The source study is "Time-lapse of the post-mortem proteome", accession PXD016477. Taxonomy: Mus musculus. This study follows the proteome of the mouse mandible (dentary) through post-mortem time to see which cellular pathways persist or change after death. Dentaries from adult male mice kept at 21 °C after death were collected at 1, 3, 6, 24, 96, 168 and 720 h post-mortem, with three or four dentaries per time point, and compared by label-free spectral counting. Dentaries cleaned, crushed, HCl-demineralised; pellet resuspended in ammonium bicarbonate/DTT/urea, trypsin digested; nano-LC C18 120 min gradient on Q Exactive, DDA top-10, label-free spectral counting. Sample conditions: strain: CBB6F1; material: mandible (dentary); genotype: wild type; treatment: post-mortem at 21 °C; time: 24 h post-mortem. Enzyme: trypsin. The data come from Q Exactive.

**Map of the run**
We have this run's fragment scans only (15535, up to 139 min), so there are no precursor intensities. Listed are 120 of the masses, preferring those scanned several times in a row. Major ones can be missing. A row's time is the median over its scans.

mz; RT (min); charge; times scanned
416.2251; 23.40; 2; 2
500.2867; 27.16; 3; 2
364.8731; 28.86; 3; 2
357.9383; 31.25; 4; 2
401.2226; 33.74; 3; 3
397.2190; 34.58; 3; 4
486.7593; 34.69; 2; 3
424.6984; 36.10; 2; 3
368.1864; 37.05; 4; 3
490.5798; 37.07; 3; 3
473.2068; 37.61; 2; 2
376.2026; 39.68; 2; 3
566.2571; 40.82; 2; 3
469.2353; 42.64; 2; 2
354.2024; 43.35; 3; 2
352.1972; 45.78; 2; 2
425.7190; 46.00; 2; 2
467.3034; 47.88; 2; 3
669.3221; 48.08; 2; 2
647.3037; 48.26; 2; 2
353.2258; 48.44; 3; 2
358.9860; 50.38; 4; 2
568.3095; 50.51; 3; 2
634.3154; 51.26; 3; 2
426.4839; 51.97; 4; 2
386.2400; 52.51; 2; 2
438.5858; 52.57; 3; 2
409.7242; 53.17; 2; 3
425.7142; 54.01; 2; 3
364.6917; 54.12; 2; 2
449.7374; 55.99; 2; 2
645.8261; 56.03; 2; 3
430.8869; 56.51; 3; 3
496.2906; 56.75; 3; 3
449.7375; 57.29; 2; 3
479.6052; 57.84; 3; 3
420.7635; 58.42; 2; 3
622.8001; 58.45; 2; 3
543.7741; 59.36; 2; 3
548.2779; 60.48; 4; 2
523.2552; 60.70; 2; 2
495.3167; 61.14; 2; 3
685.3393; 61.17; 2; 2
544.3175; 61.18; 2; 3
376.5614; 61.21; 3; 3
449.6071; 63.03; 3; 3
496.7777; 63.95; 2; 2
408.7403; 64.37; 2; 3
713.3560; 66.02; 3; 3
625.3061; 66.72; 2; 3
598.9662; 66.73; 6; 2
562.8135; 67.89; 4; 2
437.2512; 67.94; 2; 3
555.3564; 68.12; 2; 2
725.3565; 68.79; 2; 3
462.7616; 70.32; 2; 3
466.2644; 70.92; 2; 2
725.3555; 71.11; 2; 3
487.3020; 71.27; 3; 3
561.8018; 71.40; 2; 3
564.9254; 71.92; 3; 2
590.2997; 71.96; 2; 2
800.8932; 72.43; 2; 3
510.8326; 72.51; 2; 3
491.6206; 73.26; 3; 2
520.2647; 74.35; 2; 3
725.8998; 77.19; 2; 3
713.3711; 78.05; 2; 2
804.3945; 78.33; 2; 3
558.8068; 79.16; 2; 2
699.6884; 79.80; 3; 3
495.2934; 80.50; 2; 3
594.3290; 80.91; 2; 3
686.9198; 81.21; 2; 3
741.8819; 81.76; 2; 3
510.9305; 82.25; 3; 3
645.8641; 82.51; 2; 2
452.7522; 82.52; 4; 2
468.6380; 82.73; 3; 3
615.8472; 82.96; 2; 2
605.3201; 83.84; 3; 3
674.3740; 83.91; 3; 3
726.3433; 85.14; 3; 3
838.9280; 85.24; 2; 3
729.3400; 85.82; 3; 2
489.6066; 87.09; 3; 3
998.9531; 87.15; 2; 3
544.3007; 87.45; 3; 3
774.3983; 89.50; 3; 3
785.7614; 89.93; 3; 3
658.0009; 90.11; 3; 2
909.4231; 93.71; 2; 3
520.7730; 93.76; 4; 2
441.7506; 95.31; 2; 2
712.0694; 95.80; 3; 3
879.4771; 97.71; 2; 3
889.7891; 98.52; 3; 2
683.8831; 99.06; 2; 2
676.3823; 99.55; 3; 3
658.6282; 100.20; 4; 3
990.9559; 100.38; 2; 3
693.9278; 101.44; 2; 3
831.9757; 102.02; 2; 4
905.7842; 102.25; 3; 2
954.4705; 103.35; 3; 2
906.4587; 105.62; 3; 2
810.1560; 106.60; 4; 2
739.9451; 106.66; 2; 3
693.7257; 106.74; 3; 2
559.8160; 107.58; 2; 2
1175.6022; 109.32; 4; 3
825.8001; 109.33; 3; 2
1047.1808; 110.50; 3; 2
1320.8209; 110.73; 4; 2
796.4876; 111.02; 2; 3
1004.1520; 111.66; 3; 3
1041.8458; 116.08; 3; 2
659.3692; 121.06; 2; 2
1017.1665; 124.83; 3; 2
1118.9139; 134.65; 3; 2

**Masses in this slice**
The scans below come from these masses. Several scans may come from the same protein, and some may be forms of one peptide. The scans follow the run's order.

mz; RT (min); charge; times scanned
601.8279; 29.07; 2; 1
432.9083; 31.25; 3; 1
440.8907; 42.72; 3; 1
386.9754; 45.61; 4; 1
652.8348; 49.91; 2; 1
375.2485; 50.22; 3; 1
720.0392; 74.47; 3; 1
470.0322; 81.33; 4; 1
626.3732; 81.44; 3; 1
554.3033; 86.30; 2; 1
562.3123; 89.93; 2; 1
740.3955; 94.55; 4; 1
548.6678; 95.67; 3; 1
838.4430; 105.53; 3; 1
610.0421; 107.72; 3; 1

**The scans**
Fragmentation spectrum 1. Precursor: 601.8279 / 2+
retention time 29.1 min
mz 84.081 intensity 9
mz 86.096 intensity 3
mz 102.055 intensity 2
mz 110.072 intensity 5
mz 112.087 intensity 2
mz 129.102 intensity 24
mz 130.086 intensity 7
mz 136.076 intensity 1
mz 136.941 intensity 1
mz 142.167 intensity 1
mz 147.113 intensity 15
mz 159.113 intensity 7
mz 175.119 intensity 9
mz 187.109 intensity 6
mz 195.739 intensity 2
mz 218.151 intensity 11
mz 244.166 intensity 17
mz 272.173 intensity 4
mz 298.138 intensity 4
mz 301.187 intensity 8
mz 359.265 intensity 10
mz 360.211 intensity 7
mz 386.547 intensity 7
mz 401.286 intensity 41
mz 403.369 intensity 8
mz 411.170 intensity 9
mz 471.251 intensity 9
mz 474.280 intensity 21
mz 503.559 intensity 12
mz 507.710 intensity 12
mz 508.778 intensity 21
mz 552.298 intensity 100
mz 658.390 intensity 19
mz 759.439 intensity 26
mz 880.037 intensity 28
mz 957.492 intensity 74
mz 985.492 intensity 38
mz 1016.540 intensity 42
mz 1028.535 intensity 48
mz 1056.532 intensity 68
Peak identities: y1 +K at 147.113, y2 +A at 218.151, y6 at 658.390, y7 +T at 759.439, y9 +EQ at 1016.540, y9^2+ at 508.778, y10^2+ +S at 552.298, b2 +VS at 187.109, b9 at 985.492, b10 +A at 1056.532, y1-18 at 129.102, y1-17 at 130.086, b3-18 at 298.138, a2 at 159.113, immonium K-17 at 84.081, immonium E at 102.055, immonium R-17 at 112.087
Peptide call: VSEQTRVNAAK
Probability correct: 0.99
From: Large ribosomal subunit protein uL15 (Rpl27a, P14115)

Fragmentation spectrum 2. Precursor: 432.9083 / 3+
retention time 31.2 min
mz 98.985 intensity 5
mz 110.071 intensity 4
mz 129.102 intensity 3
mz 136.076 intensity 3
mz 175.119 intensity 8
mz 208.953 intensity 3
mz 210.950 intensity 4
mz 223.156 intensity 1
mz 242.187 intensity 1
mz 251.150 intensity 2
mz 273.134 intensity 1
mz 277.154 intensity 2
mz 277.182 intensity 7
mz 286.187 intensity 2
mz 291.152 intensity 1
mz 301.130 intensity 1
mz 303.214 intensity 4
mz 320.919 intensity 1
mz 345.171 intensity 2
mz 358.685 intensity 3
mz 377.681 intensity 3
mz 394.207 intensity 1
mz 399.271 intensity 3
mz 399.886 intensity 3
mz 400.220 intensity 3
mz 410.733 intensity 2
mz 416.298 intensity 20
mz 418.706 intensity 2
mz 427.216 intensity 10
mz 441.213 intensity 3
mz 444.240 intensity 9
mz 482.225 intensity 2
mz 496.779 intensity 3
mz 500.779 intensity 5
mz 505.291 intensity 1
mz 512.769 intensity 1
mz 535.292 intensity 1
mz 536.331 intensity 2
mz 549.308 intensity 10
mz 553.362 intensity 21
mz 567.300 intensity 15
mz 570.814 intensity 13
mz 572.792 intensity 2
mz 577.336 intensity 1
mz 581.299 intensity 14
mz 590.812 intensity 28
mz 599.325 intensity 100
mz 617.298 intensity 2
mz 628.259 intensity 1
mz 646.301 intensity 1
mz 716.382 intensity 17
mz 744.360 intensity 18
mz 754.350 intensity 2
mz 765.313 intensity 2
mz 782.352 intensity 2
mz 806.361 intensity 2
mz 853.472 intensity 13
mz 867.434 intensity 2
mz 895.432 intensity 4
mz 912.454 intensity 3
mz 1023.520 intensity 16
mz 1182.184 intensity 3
Peak identities: y1 +R at 175.119, y2 +K at 303.214, y3 +L at 416.298, y4 +H at 553.362, y4^2+ at 277.182, y6 +HY at 853.472, y7^2+ +R at 505.291, y8^2+ +M at 570.814, y9^2+ +G at 599.325, y9^3+ at 399.886, b4 at 444.240, b5 +H at 581.299, b5^2+ at 291.152, b6 +Y at 744.360, b7^2+ +H at 441.213, y2-17 at 286.187, y3-17 at 399.271, y4-17 at 536.331, y7-17^2+ at 496.779, y9-17^2+ at 590.812, b4-17 at 427.216, a2 at 129.102, int(HL-28) at 223.156, int(LK) at 242.187, int(HL) at 251.150, int(HY-28) at 273.134, int(HY) at 301.130, int(GMR) at 345.171, immonium H at 110.071, immonium Y at 136.076, y9^3+ M+1 at 400.220
Peptide call: VGMRHYHLKR
Probability correct: 0.99
From: Large ribosomal subunit protein uL15 (Rpl27a, P14115)

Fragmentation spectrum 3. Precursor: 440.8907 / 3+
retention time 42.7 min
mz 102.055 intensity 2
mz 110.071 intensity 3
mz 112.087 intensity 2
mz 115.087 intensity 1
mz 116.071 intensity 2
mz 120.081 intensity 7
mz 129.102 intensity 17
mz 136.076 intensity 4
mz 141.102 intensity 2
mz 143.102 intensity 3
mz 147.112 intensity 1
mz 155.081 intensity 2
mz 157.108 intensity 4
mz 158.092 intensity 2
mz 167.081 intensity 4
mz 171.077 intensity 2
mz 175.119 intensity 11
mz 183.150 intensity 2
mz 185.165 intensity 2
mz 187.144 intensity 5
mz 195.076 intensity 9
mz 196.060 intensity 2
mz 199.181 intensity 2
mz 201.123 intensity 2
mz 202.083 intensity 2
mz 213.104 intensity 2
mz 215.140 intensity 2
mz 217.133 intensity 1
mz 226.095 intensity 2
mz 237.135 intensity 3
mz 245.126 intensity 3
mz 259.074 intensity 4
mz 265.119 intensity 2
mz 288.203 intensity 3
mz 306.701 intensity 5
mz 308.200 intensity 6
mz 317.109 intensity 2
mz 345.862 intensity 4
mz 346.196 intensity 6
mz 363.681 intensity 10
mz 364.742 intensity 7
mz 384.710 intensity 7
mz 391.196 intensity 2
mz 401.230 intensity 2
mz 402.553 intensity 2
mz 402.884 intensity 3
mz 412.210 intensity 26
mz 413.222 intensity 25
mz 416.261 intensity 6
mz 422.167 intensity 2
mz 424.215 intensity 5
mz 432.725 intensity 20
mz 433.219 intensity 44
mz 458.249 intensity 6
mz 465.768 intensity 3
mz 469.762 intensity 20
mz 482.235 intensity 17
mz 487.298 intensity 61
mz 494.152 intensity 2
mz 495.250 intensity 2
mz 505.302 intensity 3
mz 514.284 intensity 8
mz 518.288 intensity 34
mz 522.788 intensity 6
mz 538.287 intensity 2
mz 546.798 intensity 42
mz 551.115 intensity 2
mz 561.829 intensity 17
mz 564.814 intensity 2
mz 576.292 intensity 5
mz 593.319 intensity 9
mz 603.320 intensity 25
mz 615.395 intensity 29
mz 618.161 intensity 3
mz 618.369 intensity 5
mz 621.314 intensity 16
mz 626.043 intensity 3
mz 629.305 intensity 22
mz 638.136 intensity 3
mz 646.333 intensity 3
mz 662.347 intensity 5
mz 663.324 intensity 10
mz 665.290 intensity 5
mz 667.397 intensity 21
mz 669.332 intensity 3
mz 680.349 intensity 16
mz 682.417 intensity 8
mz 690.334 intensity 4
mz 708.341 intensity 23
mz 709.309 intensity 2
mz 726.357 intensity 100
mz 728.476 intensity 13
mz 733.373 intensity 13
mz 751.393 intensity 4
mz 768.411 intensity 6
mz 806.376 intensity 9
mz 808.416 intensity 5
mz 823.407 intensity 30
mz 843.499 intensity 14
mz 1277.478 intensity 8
Peak identities: y1 +R at 175.119, y2 +L at 288.203, y3 +Q at 416.261, y4 +A at 487.298, y5 +K at 615.395, y5^2+ at 308.200, y6 +L at 728.476, y6^2+ at 364.742, y7 +D at 843.499, y8^2+ +S at 465.768, y9^2+ +N at 522.788, y1-18 at 157.108, y1-17 at 158.092, y9-17^2+ at 514.284, b2-18 at 259.074, a1 at 102.055, immonium R-17 at 112.087
Peptide call: EM[+15.9949]NSDLKAQLR
Probability correct: 0.99
From: Small ribosomal subunit protein eS7 (Rps7, P62082)

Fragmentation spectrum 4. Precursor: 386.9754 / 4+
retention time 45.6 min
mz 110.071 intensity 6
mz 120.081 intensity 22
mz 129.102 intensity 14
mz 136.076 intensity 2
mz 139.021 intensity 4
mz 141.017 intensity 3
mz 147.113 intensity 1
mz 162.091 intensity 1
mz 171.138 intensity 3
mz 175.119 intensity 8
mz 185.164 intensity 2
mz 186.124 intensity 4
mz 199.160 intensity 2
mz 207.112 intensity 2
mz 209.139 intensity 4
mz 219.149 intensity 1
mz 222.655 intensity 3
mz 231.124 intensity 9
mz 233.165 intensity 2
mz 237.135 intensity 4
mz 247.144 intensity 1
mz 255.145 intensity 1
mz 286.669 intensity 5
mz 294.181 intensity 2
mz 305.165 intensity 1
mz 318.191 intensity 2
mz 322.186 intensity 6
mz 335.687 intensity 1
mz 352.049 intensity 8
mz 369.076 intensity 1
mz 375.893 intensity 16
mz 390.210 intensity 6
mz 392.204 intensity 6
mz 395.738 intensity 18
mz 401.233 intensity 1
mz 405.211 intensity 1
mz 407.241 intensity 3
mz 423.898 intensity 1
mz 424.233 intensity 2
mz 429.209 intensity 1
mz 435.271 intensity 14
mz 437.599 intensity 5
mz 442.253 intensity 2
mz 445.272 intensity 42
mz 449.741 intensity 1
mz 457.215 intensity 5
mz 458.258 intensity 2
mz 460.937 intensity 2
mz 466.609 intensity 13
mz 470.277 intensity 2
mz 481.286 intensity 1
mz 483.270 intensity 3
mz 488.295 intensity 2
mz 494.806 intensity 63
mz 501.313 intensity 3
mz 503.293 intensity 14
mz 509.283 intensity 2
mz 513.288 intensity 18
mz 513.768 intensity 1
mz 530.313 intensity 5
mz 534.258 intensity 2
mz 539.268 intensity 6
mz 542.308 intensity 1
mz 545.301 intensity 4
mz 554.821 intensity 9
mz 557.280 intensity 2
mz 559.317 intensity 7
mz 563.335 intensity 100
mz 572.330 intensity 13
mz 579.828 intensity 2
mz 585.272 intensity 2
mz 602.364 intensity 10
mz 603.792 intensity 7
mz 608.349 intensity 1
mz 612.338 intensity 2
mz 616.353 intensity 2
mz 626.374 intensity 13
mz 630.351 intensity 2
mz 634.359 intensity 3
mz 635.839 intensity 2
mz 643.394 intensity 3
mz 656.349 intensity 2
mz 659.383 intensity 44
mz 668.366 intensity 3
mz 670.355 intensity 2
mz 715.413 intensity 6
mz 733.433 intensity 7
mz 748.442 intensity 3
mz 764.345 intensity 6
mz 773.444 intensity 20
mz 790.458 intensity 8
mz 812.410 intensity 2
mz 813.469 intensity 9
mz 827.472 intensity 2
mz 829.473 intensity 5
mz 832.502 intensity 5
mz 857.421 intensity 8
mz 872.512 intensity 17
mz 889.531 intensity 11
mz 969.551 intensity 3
Peak identities: y1 +R at 175.119, y4 +AQR at 530.313, y5 +I at 643.394, y6 +F at 790.458, y6^2+ at 395.738, y7 +V at 889.531, y7^2+ at 445.272, y8^2+ +V at 494.806, y9^2+ +H at 563.335, y9^3+ at 375.893, y11^3+ +GK at 437.599, y12^3+ +S at 466.609, b5 at 557.280, b6 +V at 656.349, y3-17 at 442.253, y4-17 at 513.288, y5-17 at 626.374, y6-17 at 773.444, y7-17 at 872.512, y9-17^2+ at 554.821, b5-18 at 539.268, a2 at 207.112, int(GK) at 186.124, int(HV-28) at 209.139, int(VF-28) at 219.149, int(HV) at 237.135, int(VF) at 247.144, int(HVVF) at 483.270, immonium H at 110.071, immonium F at 120.081
Peptide call: FSGKHVVFIAQRR
Probability correct: 0.99
From: Small ribosomal subunit protein eS7 (Rps7, P62082)

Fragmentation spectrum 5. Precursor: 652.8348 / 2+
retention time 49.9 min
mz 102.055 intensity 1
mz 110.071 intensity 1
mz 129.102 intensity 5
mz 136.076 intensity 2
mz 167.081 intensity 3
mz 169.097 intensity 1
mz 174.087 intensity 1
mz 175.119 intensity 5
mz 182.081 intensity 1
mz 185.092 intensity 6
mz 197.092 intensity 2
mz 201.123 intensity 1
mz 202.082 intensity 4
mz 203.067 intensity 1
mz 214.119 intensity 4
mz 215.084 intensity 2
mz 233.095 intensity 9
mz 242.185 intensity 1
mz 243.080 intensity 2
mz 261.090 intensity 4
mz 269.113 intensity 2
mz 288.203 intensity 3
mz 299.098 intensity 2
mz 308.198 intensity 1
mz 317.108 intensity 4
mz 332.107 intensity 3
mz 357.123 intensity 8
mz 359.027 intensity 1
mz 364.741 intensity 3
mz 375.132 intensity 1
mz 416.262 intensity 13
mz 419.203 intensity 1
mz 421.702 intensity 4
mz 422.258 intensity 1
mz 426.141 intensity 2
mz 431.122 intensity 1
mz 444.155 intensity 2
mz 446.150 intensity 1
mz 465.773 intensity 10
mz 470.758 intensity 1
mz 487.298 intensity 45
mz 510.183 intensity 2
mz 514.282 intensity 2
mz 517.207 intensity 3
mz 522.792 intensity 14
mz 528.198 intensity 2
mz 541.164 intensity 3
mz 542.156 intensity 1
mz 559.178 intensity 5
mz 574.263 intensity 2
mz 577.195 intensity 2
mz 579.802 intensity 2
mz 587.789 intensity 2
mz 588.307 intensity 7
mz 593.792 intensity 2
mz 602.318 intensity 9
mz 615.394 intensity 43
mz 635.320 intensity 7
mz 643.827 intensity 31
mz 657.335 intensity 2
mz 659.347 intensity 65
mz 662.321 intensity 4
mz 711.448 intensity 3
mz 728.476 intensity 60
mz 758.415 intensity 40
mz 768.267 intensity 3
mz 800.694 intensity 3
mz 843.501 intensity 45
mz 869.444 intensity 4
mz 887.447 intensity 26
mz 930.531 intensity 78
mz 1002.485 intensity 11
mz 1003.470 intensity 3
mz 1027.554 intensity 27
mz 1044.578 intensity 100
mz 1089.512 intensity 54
Relative to scan 3, the neutral mass is about 16.00 Da lighter. Shared peaks include that scan's y4, y5, y5^2+, y6, y6^2+, y7, y8^2+ and y9^2+.
Peak identities: y1 +R at 175.119, y2 +L at 288.203, y3 +Q at 416.262, y4 +A at 487.298, y5 +K at 615.394, y5^2+ at 308.198, y6 +L at 728.476, y6^2+ at 364.741, y7 +D at 843.501, y7^2+ at 422.258, y8 +S at 930.531, y8^2+ at 465.773, y9 +N at 1044.578, y9^2+ at 522.792, y10^2+ +M at 588.307, b2 +EM at 261.090, b3 +N at 375.132, b5 +SD at 577.195, y6-17 at 711.448, y9-17 at 1027.554, y9-17^2+ at 514.282, y10-17^2+ at 579.802, b2-18 at 243.080, b3-18 at 357.123, b4-18 at 444.155, b5-18 at 559.178, a1 at 102.055, a2 at 233.095, parent-18^2+ at 643.827, int(NS-28) at 174.087, int(NS) at 202.082, int(SD) at 203.067, int(LK) at 242.185, int(NSD-18) at 299.098, int(NSD) at 317.108
Peptide call: EMNSDLKAQLR
Probability correct: 0.99
From: Small ribosomal subunit protein eS7 (Rps7, P62082)

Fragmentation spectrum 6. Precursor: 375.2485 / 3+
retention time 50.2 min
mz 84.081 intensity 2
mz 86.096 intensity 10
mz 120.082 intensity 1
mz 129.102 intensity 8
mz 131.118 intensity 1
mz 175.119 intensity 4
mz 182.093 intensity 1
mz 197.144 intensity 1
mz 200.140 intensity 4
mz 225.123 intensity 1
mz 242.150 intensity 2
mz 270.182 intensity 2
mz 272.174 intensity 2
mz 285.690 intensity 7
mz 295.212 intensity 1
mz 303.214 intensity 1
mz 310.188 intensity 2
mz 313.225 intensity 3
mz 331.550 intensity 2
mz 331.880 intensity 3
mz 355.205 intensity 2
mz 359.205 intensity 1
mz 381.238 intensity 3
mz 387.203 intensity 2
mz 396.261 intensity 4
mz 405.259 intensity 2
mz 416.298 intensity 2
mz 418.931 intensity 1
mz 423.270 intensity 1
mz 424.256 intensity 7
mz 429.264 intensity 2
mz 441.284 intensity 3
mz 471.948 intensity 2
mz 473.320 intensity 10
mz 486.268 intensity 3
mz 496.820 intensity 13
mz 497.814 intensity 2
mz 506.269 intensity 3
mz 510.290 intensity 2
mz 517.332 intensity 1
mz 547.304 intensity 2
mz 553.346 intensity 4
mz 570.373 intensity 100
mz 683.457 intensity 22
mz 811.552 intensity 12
Peak identities: y1 +R at 175.119, y2 +K at 303.214, y3 +L at 416.298, y4 +G at 473.320, y5 +P at 570.373, y5^2+ at 285.690, y6 +I at 683.457, y7 +K at 811.552, b2 +IQ at 242.150, b4 +AK at 441.284, y3-17^2+ at 200.140, y5-17 at 553.346, b2-17 at 225.123, b4-18 at 423.270, b4-17 at 424.256, int(AKI) at 313.225, int(KIPG) at 396.261, immonium K-17 at 84.081, immonium L/I at 86.096
Peptide call: IQAKIPGLKR
Probability correct: 0.99
From: Reticulon-4 (Rtn4, Q99P72)

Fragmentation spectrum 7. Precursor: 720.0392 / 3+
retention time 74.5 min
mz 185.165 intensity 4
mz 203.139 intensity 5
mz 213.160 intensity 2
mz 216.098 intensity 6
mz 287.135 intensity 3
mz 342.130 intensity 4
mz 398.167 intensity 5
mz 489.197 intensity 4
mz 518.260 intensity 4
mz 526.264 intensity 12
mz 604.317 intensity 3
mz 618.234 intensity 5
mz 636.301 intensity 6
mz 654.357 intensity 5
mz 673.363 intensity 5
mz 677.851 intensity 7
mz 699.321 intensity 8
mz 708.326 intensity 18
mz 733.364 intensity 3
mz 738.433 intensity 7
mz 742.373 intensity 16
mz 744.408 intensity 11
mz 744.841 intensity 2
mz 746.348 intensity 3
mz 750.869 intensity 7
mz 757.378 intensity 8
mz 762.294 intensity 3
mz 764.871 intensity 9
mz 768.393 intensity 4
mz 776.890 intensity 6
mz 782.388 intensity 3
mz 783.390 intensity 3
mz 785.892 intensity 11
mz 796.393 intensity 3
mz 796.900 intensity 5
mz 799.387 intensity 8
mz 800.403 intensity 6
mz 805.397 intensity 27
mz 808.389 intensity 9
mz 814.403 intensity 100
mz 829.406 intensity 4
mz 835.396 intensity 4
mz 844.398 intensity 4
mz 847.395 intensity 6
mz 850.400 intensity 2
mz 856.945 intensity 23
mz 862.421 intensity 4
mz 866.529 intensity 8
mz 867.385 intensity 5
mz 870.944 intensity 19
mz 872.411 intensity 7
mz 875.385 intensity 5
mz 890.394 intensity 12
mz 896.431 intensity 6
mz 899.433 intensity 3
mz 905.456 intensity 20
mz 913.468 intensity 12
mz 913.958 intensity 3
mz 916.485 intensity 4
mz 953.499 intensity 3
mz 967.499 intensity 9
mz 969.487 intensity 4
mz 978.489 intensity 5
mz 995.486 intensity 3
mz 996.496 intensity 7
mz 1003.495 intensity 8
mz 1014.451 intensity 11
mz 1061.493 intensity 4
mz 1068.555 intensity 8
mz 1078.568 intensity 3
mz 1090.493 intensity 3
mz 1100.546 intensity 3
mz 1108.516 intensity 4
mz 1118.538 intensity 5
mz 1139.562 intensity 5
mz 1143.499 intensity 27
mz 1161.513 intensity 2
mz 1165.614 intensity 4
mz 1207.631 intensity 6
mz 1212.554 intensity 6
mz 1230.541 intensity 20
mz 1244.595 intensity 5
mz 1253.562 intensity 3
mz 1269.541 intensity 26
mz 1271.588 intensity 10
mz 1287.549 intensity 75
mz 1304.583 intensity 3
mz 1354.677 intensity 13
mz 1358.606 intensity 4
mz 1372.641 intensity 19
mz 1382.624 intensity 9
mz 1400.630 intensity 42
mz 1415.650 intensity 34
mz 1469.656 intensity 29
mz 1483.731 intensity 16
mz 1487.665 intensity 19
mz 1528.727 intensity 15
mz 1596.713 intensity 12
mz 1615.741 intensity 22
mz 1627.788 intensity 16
Peak identities: y2 +AL at 203.139, b2 +IV at 213.160, b11 at 1207.631, b11^2+ at 604.317, b12^2+ +F at 677.851, b13 +E at 1483.731, b13^2+ at 742.373, b14^2+ +S at 785.892, b15 +G at 1627.788, b15^2+ at 814.403, b16^2+ +I at 870.944, b18^2+ +SQ at 978.489, b13-18^2+ at 733.364, b14-18^2+ at 776.890, b15-18^2+ at 805.397, b16-17^2+ at 862.421, b17-18^2+ at 905.456, b18-18^2+ at 969.487, a2 at 185.165, int(SQA) at 287.135, int(PDE) at 342.130, int(PNGE) at 398.167, int(PDEF) at 489.197, int(PNGEK) at 526.264
Peptide call: IVKPNGEKPDEFESGISQAL
Probability correct: 0.90
From: Small ribosomal subunit protein eS7 (Rps7, P62082)

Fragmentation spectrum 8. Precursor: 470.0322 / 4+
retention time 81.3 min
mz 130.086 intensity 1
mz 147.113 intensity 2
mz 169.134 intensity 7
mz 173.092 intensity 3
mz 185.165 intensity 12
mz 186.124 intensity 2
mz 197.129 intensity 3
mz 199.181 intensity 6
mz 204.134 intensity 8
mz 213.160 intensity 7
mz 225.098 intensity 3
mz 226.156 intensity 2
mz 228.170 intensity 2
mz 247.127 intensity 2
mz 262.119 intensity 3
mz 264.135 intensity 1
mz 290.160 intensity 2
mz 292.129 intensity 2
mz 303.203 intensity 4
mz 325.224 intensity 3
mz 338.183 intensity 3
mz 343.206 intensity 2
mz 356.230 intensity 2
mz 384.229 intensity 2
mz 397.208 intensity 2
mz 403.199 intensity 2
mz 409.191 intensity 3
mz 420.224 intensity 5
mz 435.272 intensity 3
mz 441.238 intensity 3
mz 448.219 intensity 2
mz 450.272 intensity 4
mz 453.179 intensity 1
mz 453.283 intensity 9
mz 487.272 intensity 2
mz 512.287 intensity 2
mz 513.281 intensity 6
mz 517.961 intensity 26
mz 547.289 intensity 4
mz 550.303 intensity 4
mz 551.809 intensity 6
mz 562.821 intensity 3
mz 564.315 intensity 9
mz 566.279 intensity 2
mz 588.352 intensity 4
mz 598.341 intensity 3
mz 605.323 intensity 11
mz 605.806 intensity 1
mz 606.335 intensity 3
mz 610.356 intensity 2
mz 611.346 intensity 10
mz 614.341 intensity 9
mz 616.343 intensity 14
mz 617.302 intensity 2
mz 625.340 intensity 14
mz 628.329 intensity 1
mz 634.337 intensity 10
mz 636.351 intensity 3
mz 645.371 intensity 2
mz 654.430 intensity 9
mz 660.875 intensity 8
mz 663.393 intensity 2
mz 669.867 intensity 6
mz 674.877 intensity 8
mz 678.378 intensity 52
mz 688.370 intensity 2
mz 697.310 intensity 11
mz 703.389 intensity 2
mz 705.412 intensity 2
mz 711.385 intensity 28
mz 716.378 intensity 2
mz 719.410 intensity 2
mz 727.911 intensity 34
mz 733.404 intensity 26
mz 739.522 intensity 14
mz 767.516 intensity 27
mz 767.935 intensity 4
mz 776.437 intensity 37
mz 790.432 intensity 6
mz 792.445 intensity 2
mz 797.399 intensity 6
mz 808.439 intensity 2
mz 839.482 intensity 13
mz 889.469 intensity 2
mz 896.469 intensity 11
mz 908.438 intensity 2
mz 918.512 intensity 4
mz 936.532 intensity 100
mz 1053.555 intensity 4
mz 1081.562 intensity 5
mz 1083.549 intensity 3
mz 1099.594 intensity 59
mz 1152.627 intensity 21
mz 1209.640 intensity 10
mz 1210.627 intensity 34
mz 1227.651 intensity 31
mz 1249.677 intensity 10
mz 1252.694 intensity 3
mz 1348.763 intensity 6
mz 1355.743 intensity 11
Peak identities: y1 +K at 147.113, y2 +G at 204.134, y3 +V at 303.203, y4 +F at 450.272, y5 +N at 564.315, y6 +F at 711.385, y7 +K at 839.482, y8 +P at 936.532, y9 +Y at 1099.594, y9^2+ at 550.303, y10 +Q at 1227.651, y11 +K at 1355.743, y11^2+ at 678.378, y12^2+ +V at 727.911, y13^2+ +P at 776.437, y13^3+ at 517.961, b2 +VL at 213.160, y1-17 at 130.086, y2-18 at 186.124, y5-17 at 547.289, y10-17 at 1210.627, y11-17^2+ at 669.867, b12-18^2+ at 705.412, a2 at 185.165, int(PV-28) at 169.134, int(PV) at 197.129, int(PK) at 226.156, int(VK) at 228.170, int(FN) at 262.119, int(QY-28) at 264.135, int(QY) at 292.129, int(PVK) at 325.224, int(VKQ) at 356.230, int(FNF) at 409.191, int(KQY) at 420.224, int(PVKQ) at 453.283, int(PVKQY) at 616.343, int(PKFNF) at 634.337, int(PKFNFV) at 733.404
Peptide call: VLIPVKQYPKFNFVGK
Probability correct: 0.99
From: KH domain-containing, RNA-binding, signal transduction-associated protein 1 (Khdrbs1, Q60749) (or a close relative)

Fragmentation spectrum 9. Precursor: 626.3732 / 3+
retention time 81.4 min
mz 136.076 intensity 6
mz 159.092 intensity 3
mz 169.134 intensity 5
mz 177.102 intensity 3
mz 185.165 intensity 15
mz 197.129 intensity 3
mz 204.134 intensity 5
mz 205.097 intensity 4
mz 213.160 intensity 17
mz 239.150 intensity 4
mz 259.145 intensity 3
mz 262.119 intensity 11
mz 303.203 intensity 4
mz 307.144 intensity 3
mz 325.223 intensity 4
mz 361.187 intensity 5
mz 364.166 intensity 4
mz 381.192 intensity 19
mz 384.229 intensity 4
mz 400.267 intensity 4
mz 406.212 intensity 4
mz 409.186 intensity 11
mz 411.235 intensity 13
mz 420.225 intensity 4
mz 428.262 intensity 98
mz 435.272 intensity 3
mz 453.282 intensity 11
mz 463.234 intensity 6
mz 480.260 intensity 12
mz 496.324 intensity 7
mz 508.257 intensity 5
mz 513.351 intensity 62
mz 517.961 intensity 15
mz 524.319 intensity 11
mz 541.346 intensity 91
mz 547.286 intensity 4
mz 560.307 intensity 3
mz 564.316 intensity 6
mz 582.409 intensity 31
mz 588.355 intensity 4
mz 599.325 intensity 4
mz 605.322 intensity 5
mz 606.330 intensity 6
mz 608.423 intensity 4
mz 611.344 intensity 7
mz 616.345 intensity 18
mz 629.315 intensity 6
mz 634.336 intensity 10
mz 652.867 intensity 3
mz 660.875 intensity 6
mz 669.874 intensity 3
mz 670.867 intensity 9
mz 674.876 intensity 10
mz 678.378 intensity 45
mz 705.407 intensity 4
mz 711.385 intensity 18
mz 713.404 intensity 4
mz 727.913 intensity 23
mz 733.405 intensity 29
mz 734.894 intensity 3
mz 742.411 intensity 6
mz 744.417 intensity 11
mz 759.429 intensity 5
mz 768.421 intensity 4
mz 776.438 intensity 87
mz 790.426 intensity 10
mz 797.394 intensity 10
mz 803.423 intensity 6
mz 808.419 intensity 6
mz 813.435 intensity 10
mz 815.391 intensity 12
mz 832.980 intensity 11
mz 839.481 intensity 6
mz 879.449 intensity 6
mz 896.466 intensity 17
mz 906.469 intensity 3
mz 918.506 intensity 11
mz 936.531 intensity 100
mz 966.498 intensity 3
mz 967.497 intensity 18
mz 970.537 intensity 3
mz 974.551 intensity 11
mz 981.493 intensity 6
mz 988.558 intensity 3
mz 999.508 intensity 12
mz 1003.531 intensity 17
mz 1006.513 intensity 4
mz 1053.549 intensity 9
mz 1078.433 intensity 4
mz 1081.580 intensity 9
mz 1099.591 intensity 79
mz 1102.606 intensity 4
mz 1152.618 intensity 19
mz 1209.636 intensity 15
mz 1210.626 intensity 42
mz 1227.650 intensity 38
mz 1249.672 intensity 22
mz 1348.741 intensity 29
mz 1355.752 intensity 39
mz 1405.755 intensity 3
The same neutral mass as scan 8, in a different charge state and at about the same time. Recurring here: that scan's y8, y9, y10, y11, y11^2+, y12^2+, y13^2+ and y13^3+.
Peak identities: y2 +GK at 204.134, y3 +V at 303.203, y5 +NF at 564.316, y6 +F at 711.385, y7 +K at 839.481, y8 +P at 936.531, y9 +Y at 1099.591, y10 +Q at 1227.650, y11 +K at 1355.752, y11^2+ at 678.378, y12^2+ +V at 727.913, y13^2+ +P at 776.438, y13^3+ at 517.961, y14^2+ +I at 832.980, b2 +VL at 213.160, y5-17 at 547.286, y10-17 at 1210.626, a2 at 185.165, int(PVK) at 325.223, int(NFV) at 361.187, int(FNF) at 409.186, int(KQY) at 420.225, int(PVKQ) at 453.282, int(FNFV) at 508.257, int(PVKQY) at 616.345, int(PKFNF) at 634.336, int(PKFNFV) at 733.405, immonium Y at 136.076
Peptide call: VLIPVKQYPKFNFVGK
Probability correct: 0.99
From: KH domain-containing, RNA-binding, signal transduction-associated protein 1 (Khdrbs1, Q60749) (or a close relative)

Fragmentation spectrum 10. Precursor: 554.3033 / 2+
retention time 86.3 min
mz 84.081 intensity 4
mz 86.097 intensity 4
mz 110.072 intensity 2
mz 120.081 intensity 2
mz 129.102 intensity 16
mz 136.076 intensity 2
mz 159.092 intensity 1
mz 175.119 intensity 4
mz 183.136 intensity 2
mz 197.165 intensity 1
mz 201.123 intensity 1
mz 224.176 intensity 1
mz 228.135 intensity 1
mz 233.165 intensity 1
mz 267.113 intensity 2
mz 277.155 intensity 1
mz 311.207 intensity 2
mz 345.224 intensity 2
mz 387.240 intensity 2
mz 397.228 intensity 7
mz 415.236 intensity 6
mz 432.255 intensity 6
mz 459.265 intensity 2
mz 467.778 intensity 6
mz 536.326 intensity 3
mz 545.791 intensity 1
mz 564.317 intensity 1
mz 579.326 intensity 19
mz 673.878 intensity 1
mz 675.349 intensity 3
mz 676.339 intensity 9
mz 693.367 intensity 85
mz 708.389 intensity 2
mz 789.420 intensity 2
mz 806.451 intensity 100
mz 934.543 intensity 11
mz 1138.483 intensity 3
Peak identities: y1 +R at 175.119, y3 +GL at 345.224, y4 +S at 432.255, y5 +F at 579.326, y6 +N at 693.367, y7 +L at 806.451, y8 +K at 934.543, y8^2+ at 467.778, b3 +[+42.0106]-MKL at 415.236, b5 +NF at 676.339, y6-18 at 675.349, y7-17 at 789.420, y8-17^2+ at 459.265, b3-18 at 397.228, a3 at 387.240, parent-17^2+ at 545.791, int(LN) at 228.135, immonium K-17 at 84.081, immonium L/I at 86.097, immonium F at 120.081
Peptide call: [+42.0106]-MKLNFSGLR
Probability correct: 0.99
From: Carbonyl reductase [NADPH] 2 (Cbr2, P08074)

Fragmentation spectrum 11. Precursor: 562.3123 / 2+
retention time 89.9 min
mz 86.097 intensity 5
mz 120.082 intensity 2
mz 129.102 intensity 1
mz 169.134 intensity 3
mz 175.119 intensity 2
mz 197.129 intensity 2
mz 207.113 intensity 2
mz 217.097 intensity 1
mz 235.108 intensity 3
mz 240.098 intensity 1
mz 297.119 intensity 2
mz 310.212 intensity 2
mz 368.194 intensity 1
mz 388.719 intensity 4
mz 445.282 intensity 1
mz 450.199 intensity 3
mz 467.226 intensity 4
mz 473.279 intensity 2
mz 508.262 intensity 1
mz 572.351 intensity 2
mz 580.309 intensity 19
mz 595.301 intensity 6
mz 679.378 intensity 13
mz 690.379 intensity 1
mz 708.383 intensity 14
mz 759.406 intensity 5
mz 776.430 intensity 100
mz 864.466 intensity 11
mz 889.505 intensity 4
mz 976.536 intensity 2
Peak identities: y1 +R at 175.119, y3 +YE at 467.226, y4 +I at 580.309, y5 +V at 679.378, y6 +P at 776.430, y6^2+ at 388.719, b2 +FS at 235.108, y3-17 at 450.199, y6-17 at 759.406, b2-18 at 217.097, a2 at 207.113, int(PV-28) at 169.134, int(PV) at 197.129, int(IPV) at 310.212, int(PVIY) at 473.279, immonium L/I at 86.097, immonium F at 120.082
Peptide call: FSIPVIYER
Probability correct: 0.99
From: Reticulon-4 (Rtn4, Q99P72)

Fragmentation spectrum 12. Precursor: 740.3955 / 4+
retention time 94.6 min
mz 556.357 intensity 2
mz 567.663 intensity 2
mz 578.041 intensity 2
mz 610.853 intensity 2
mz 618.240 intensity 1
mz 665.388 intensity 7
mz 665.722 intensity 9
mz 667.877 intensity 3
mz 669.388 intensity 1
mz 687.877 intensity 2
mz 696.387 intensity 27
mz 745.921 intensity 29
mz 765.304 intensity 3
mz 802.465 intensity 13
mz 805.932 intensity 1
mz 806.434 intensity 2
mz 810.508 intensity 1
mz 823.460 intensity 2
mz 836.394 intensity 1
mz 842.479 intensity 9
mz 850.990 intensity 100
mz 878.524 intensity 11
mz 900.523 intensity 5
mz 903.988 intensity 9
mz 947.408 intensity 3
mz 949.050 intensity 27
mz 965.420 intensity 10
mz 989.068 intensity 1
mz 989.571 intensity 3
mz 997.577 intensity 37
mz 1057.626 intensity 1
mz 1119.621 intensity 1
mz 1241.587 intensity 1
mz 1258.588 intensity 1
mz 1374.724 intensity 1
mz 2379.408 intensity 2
Peak identities: y5 at 556.357, y8 +PPQ at 878.524, y10^2+ +WR at 610.853, y11^2+ +N at 667.877, y12^2+ +G at 696.387, y13^2+ +V at 745.921, y14^2+ +L at 802.465, y15^2+ +P at 850.990, y15^3+ at 567.663, y16^2+ +V at 900.523, y17^2+ +P at 949.050, y18^2+ +P at 997.577, y18^3+ at 665.388, b9 at 965.420, b12 +PPV at 1258.588, y12-17^2+ at 687.877, y15-17^2+ at 842.479, y18-17^2+ at 989.068, b9-18 at 947.408, y18^3+ M+1 at 665.722, y18-17^2+ M+1 at 989.571
Peptide call: SLFSSAENEPPVPLVGNWRPPQPVKGR
Probability correct: 0.90
From: Carbonic anhydrase 3 (Ca3, P16015)

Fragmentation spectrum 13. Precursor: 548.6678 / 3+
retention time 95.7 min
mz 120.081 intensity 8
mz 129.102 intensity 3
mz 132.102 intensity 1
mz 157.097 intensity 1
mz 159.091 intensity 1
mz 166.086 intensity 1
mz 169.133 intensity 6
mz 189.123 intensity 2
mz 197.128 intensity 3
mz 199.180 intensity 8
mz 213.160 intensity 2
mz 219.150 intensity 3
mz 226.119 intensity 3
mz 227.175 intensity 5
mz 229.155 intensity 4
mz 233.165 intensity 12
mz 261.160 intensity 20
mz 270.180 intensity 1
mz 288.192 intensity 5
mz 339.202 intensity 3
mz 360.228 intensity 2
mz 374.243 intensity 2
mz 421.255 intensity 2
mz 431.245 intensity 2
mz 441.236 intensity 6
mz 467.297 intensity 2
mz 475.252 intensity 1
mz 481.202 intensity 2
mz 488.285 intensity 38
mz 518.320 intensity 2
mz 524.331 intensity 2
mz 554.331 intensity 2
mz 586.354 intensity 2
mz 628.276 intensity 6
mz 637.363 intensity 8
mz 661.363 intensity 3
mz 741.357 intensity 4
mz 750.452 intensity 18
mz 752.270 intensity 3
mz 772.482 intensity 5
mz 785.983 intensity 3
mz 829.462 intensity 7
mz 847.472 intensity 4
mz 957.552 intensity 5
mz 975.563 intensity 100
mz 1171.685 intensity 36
Peak identities: y5 at 637.363, y6 +L at 750.452, y8 +PQ at 975.563, y8^2+ at 488.285, y10 +PV at 1171.685, b2 +II at 227.175, b3 +F at 374.243, y1-18 at 129.102, y7-17^2+ at 431.245, y8-18 at 957.552, a2 at 199.180, int(VP-28) at 169.133, int(VP) at 197.128, int(PQ) at 226.119, int(IF-28) at 233.165, int(IF) at 261.160, int(PQL) at 339.202, int(IFV) at 360.228, int(PQLK) at 467.297, int(PQLKS) at 554.331, immonium F at 120.081
Peptide call: IIFVPVPQLKSFQK
Probability correct: 0.90
From: Small ribosomal subunit protein eS7 (Rps7, P62082)

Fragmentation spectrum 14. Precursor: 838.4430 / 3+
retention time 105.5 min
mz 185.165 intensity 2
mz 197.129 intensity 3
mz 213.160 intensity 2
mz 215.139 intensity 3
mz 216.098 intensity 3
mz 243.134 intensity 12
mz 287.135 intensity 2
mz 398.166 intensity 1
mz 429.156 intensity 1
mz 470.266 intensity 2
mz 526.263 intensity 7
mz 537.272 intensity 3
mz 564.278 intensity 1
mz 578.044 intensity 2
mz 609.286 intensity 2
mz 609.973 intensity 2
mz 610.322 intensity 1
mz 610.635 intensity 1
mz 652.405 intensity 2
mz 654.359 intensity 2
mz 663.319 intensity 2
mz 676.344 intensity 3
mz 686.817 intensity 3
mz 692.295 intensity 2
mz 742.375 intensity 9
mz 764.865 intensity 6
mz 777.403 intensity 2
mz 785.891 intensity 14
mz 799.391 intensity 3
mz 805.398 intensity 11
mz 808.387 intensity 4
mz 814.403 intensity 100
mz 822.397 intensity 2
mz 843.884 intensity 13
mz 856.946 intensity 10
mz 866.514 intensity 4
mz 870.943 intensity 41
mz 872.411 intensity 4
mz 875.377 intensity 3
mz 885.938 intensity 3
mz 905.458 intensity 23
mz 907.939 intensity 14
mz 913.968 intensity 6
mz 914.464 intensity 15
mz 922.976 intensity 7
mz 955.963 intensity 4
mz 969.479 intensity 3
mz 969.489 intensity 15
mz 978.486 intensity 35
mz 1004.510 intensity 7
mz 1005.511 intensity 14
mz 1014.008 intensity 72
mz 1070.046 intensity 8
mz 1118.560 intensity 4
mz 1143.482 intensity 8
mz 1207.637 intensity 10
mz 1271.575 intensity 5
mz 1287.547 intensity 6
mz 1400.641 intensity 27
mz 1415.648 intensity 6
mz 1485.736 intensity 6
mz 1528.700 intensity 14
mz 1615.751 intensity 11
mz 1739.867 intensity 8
Against scan 7, this peptide measures about 355.21 Da heavier. The peaks in common include that scan's b2, b11, b13^2+, b14^2+, b15^2+, b16^2+ and b18^2+.
Peak identities: b2 +IV at 213.160, b8 at 866.514, b11 +PDE at 1207.637, b13^2+ +FE at 742.375, b14^2+ +S at 785.891, b15^2+ +G at 814.403, b16^2+ +I at 870.943, b17^2+ +S at 914.464, b18^2+ +Q at 978.486, b19^2+ +A at 1014.008, y2-18 at 243.134, b15-18^2+ at 805.398, b17-18^2+ at 905.458, b18-18^2+ at 969.489, a2 at 185.165, int(SQ) at 216.098, int(SQA) at 287.135, int(PNGE) at 398.166, int(PNGEK) at 526.263
Peptide call: IVKPNGEKPDEFESGISQALLEL
Probability correct: 0.90
From: Small ribosomal subunit protein eS7 (Rps7, P62082)

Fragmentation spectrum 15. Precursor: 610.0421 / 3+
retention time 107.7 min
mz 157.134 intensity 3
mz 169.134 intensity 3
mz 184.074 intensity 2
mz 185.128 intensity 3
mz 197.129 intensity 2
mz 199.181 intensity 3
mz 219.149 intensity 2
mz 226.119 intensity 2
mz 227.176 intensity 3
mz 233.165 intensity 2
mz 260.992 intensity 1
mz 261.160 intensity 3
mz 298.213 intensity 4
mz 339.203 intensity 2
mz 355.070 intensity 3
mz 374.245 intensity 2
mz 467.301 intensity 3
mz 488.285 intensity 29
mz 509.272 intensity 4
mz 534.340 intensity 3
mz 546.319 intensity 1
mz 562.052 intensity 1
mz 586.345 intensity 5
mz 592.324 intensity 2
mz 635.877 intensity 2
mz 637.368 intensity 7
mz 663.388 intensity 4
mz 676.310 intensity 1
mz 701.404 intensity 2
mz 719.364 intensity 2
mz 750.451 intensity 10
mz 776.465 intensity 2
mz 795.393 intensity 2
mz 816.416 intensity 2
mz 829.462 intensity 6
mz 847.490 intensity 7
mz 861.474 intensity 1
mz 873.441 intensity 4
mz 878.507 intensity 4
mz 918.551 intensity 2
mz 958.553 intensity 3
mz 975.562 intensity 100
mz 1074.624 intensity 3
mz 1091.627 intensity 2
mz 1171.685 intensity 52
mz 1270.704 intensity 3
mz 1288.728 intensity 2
Compared with scan 13, this peptide measures about 184.12 Da heavier. Recurring here: that scan's y5, y6, y8, y8^2+ and y10.
Peak identities: y4 at 509.272, y5 +K at 637.368, y6 +L at 750.451, y7 +Q at 878.507, y8 +P at 975.562, y8^2+ at 488.285, y9 +V at 1074.624, y10 +P at 1171.685, y10^2+ at 586.345, y11^2+ +V at 635.877, b2 +AI at 185.128, b3 +I at 298.213, a2 at 157.134, int(VP-28) at 169.134, int(VP) at 197.129, int(II-28) at 199.181, int(PQ) at 226.119, int(II) at 227.176, int(IF-28) at 233.165, int(IF) at 261.160, int(PQL) at 339.203, int(IIF) at 374.245, int(PQLK) at 467.301
Peptide call: AIIIFVPVPQLKSFQK
Probability correct: 0.99
From: Small ribosomal subunit protein eS7 (Rps7, P62082)

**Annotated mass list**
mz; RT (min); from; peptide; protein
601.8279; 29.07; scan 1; VSEQTRVNAAK; Rpl27a
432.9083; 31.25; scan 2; VGMRHYHLKR; Rpl27a
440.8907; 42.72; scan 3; EM[+15.9949]NSDLKAQLR; Rps7
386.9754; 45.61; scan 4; FSGKHVVFIAQRR; Rps7
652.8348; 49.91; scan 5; EMNSDLKAQLR; Rps7
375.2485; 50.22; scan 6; IQAKIPGLKR; Rtn4
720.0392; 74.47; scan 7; IVKPNGEKPDEFESGISQAL; Rps7
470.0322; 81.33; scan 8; VLIPVKQYPKFNFVGK; Khdrbs1 (or a close relative)
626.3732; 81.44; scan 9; VLIPVKQYPKFNFVGK; Khdrbs1 (or a close relative)
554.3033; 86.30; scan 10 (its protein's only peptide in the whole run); [+42.0106]-MKLNFSGLR; Cbr2 (rests on one peptide)
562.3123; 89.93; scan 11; FSIPVIYER; Rtn4
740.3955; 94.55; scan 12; SLFSSAENEPPVPLVGNWRPPQPVKGR; Ca3
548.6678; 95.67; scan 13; IIFVPVPQLKSFQK; Rps7
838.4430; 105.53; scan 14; IVKPNGEKPDEFESGISQALLEL; Rps7
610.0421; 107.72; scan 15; AIIIFVPVPQLKSFQK; Rps7

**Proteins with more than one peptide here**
- Scans 1 and 2: 2 peptides of Large ribosomal subunit protein uL15 (Rpl27a, P14115). These scans cover residues 56-65 and 82-92 of its 148 residues.
- Scans 3, 4, 5, 7, 13, 14 and 15: 6 peptides of Small ribosomal subunit protein eS7 (Rps7, P62082). These scans cover residues 8-41, 59-74 and 87-99 of its 194 residues.
- Scans 6 and 11: 2 peptides of Reticulon-4 (Rtn4, Q99P72). These scans cover residues 1119-1127 and 1150-1159 of its 1162 residues.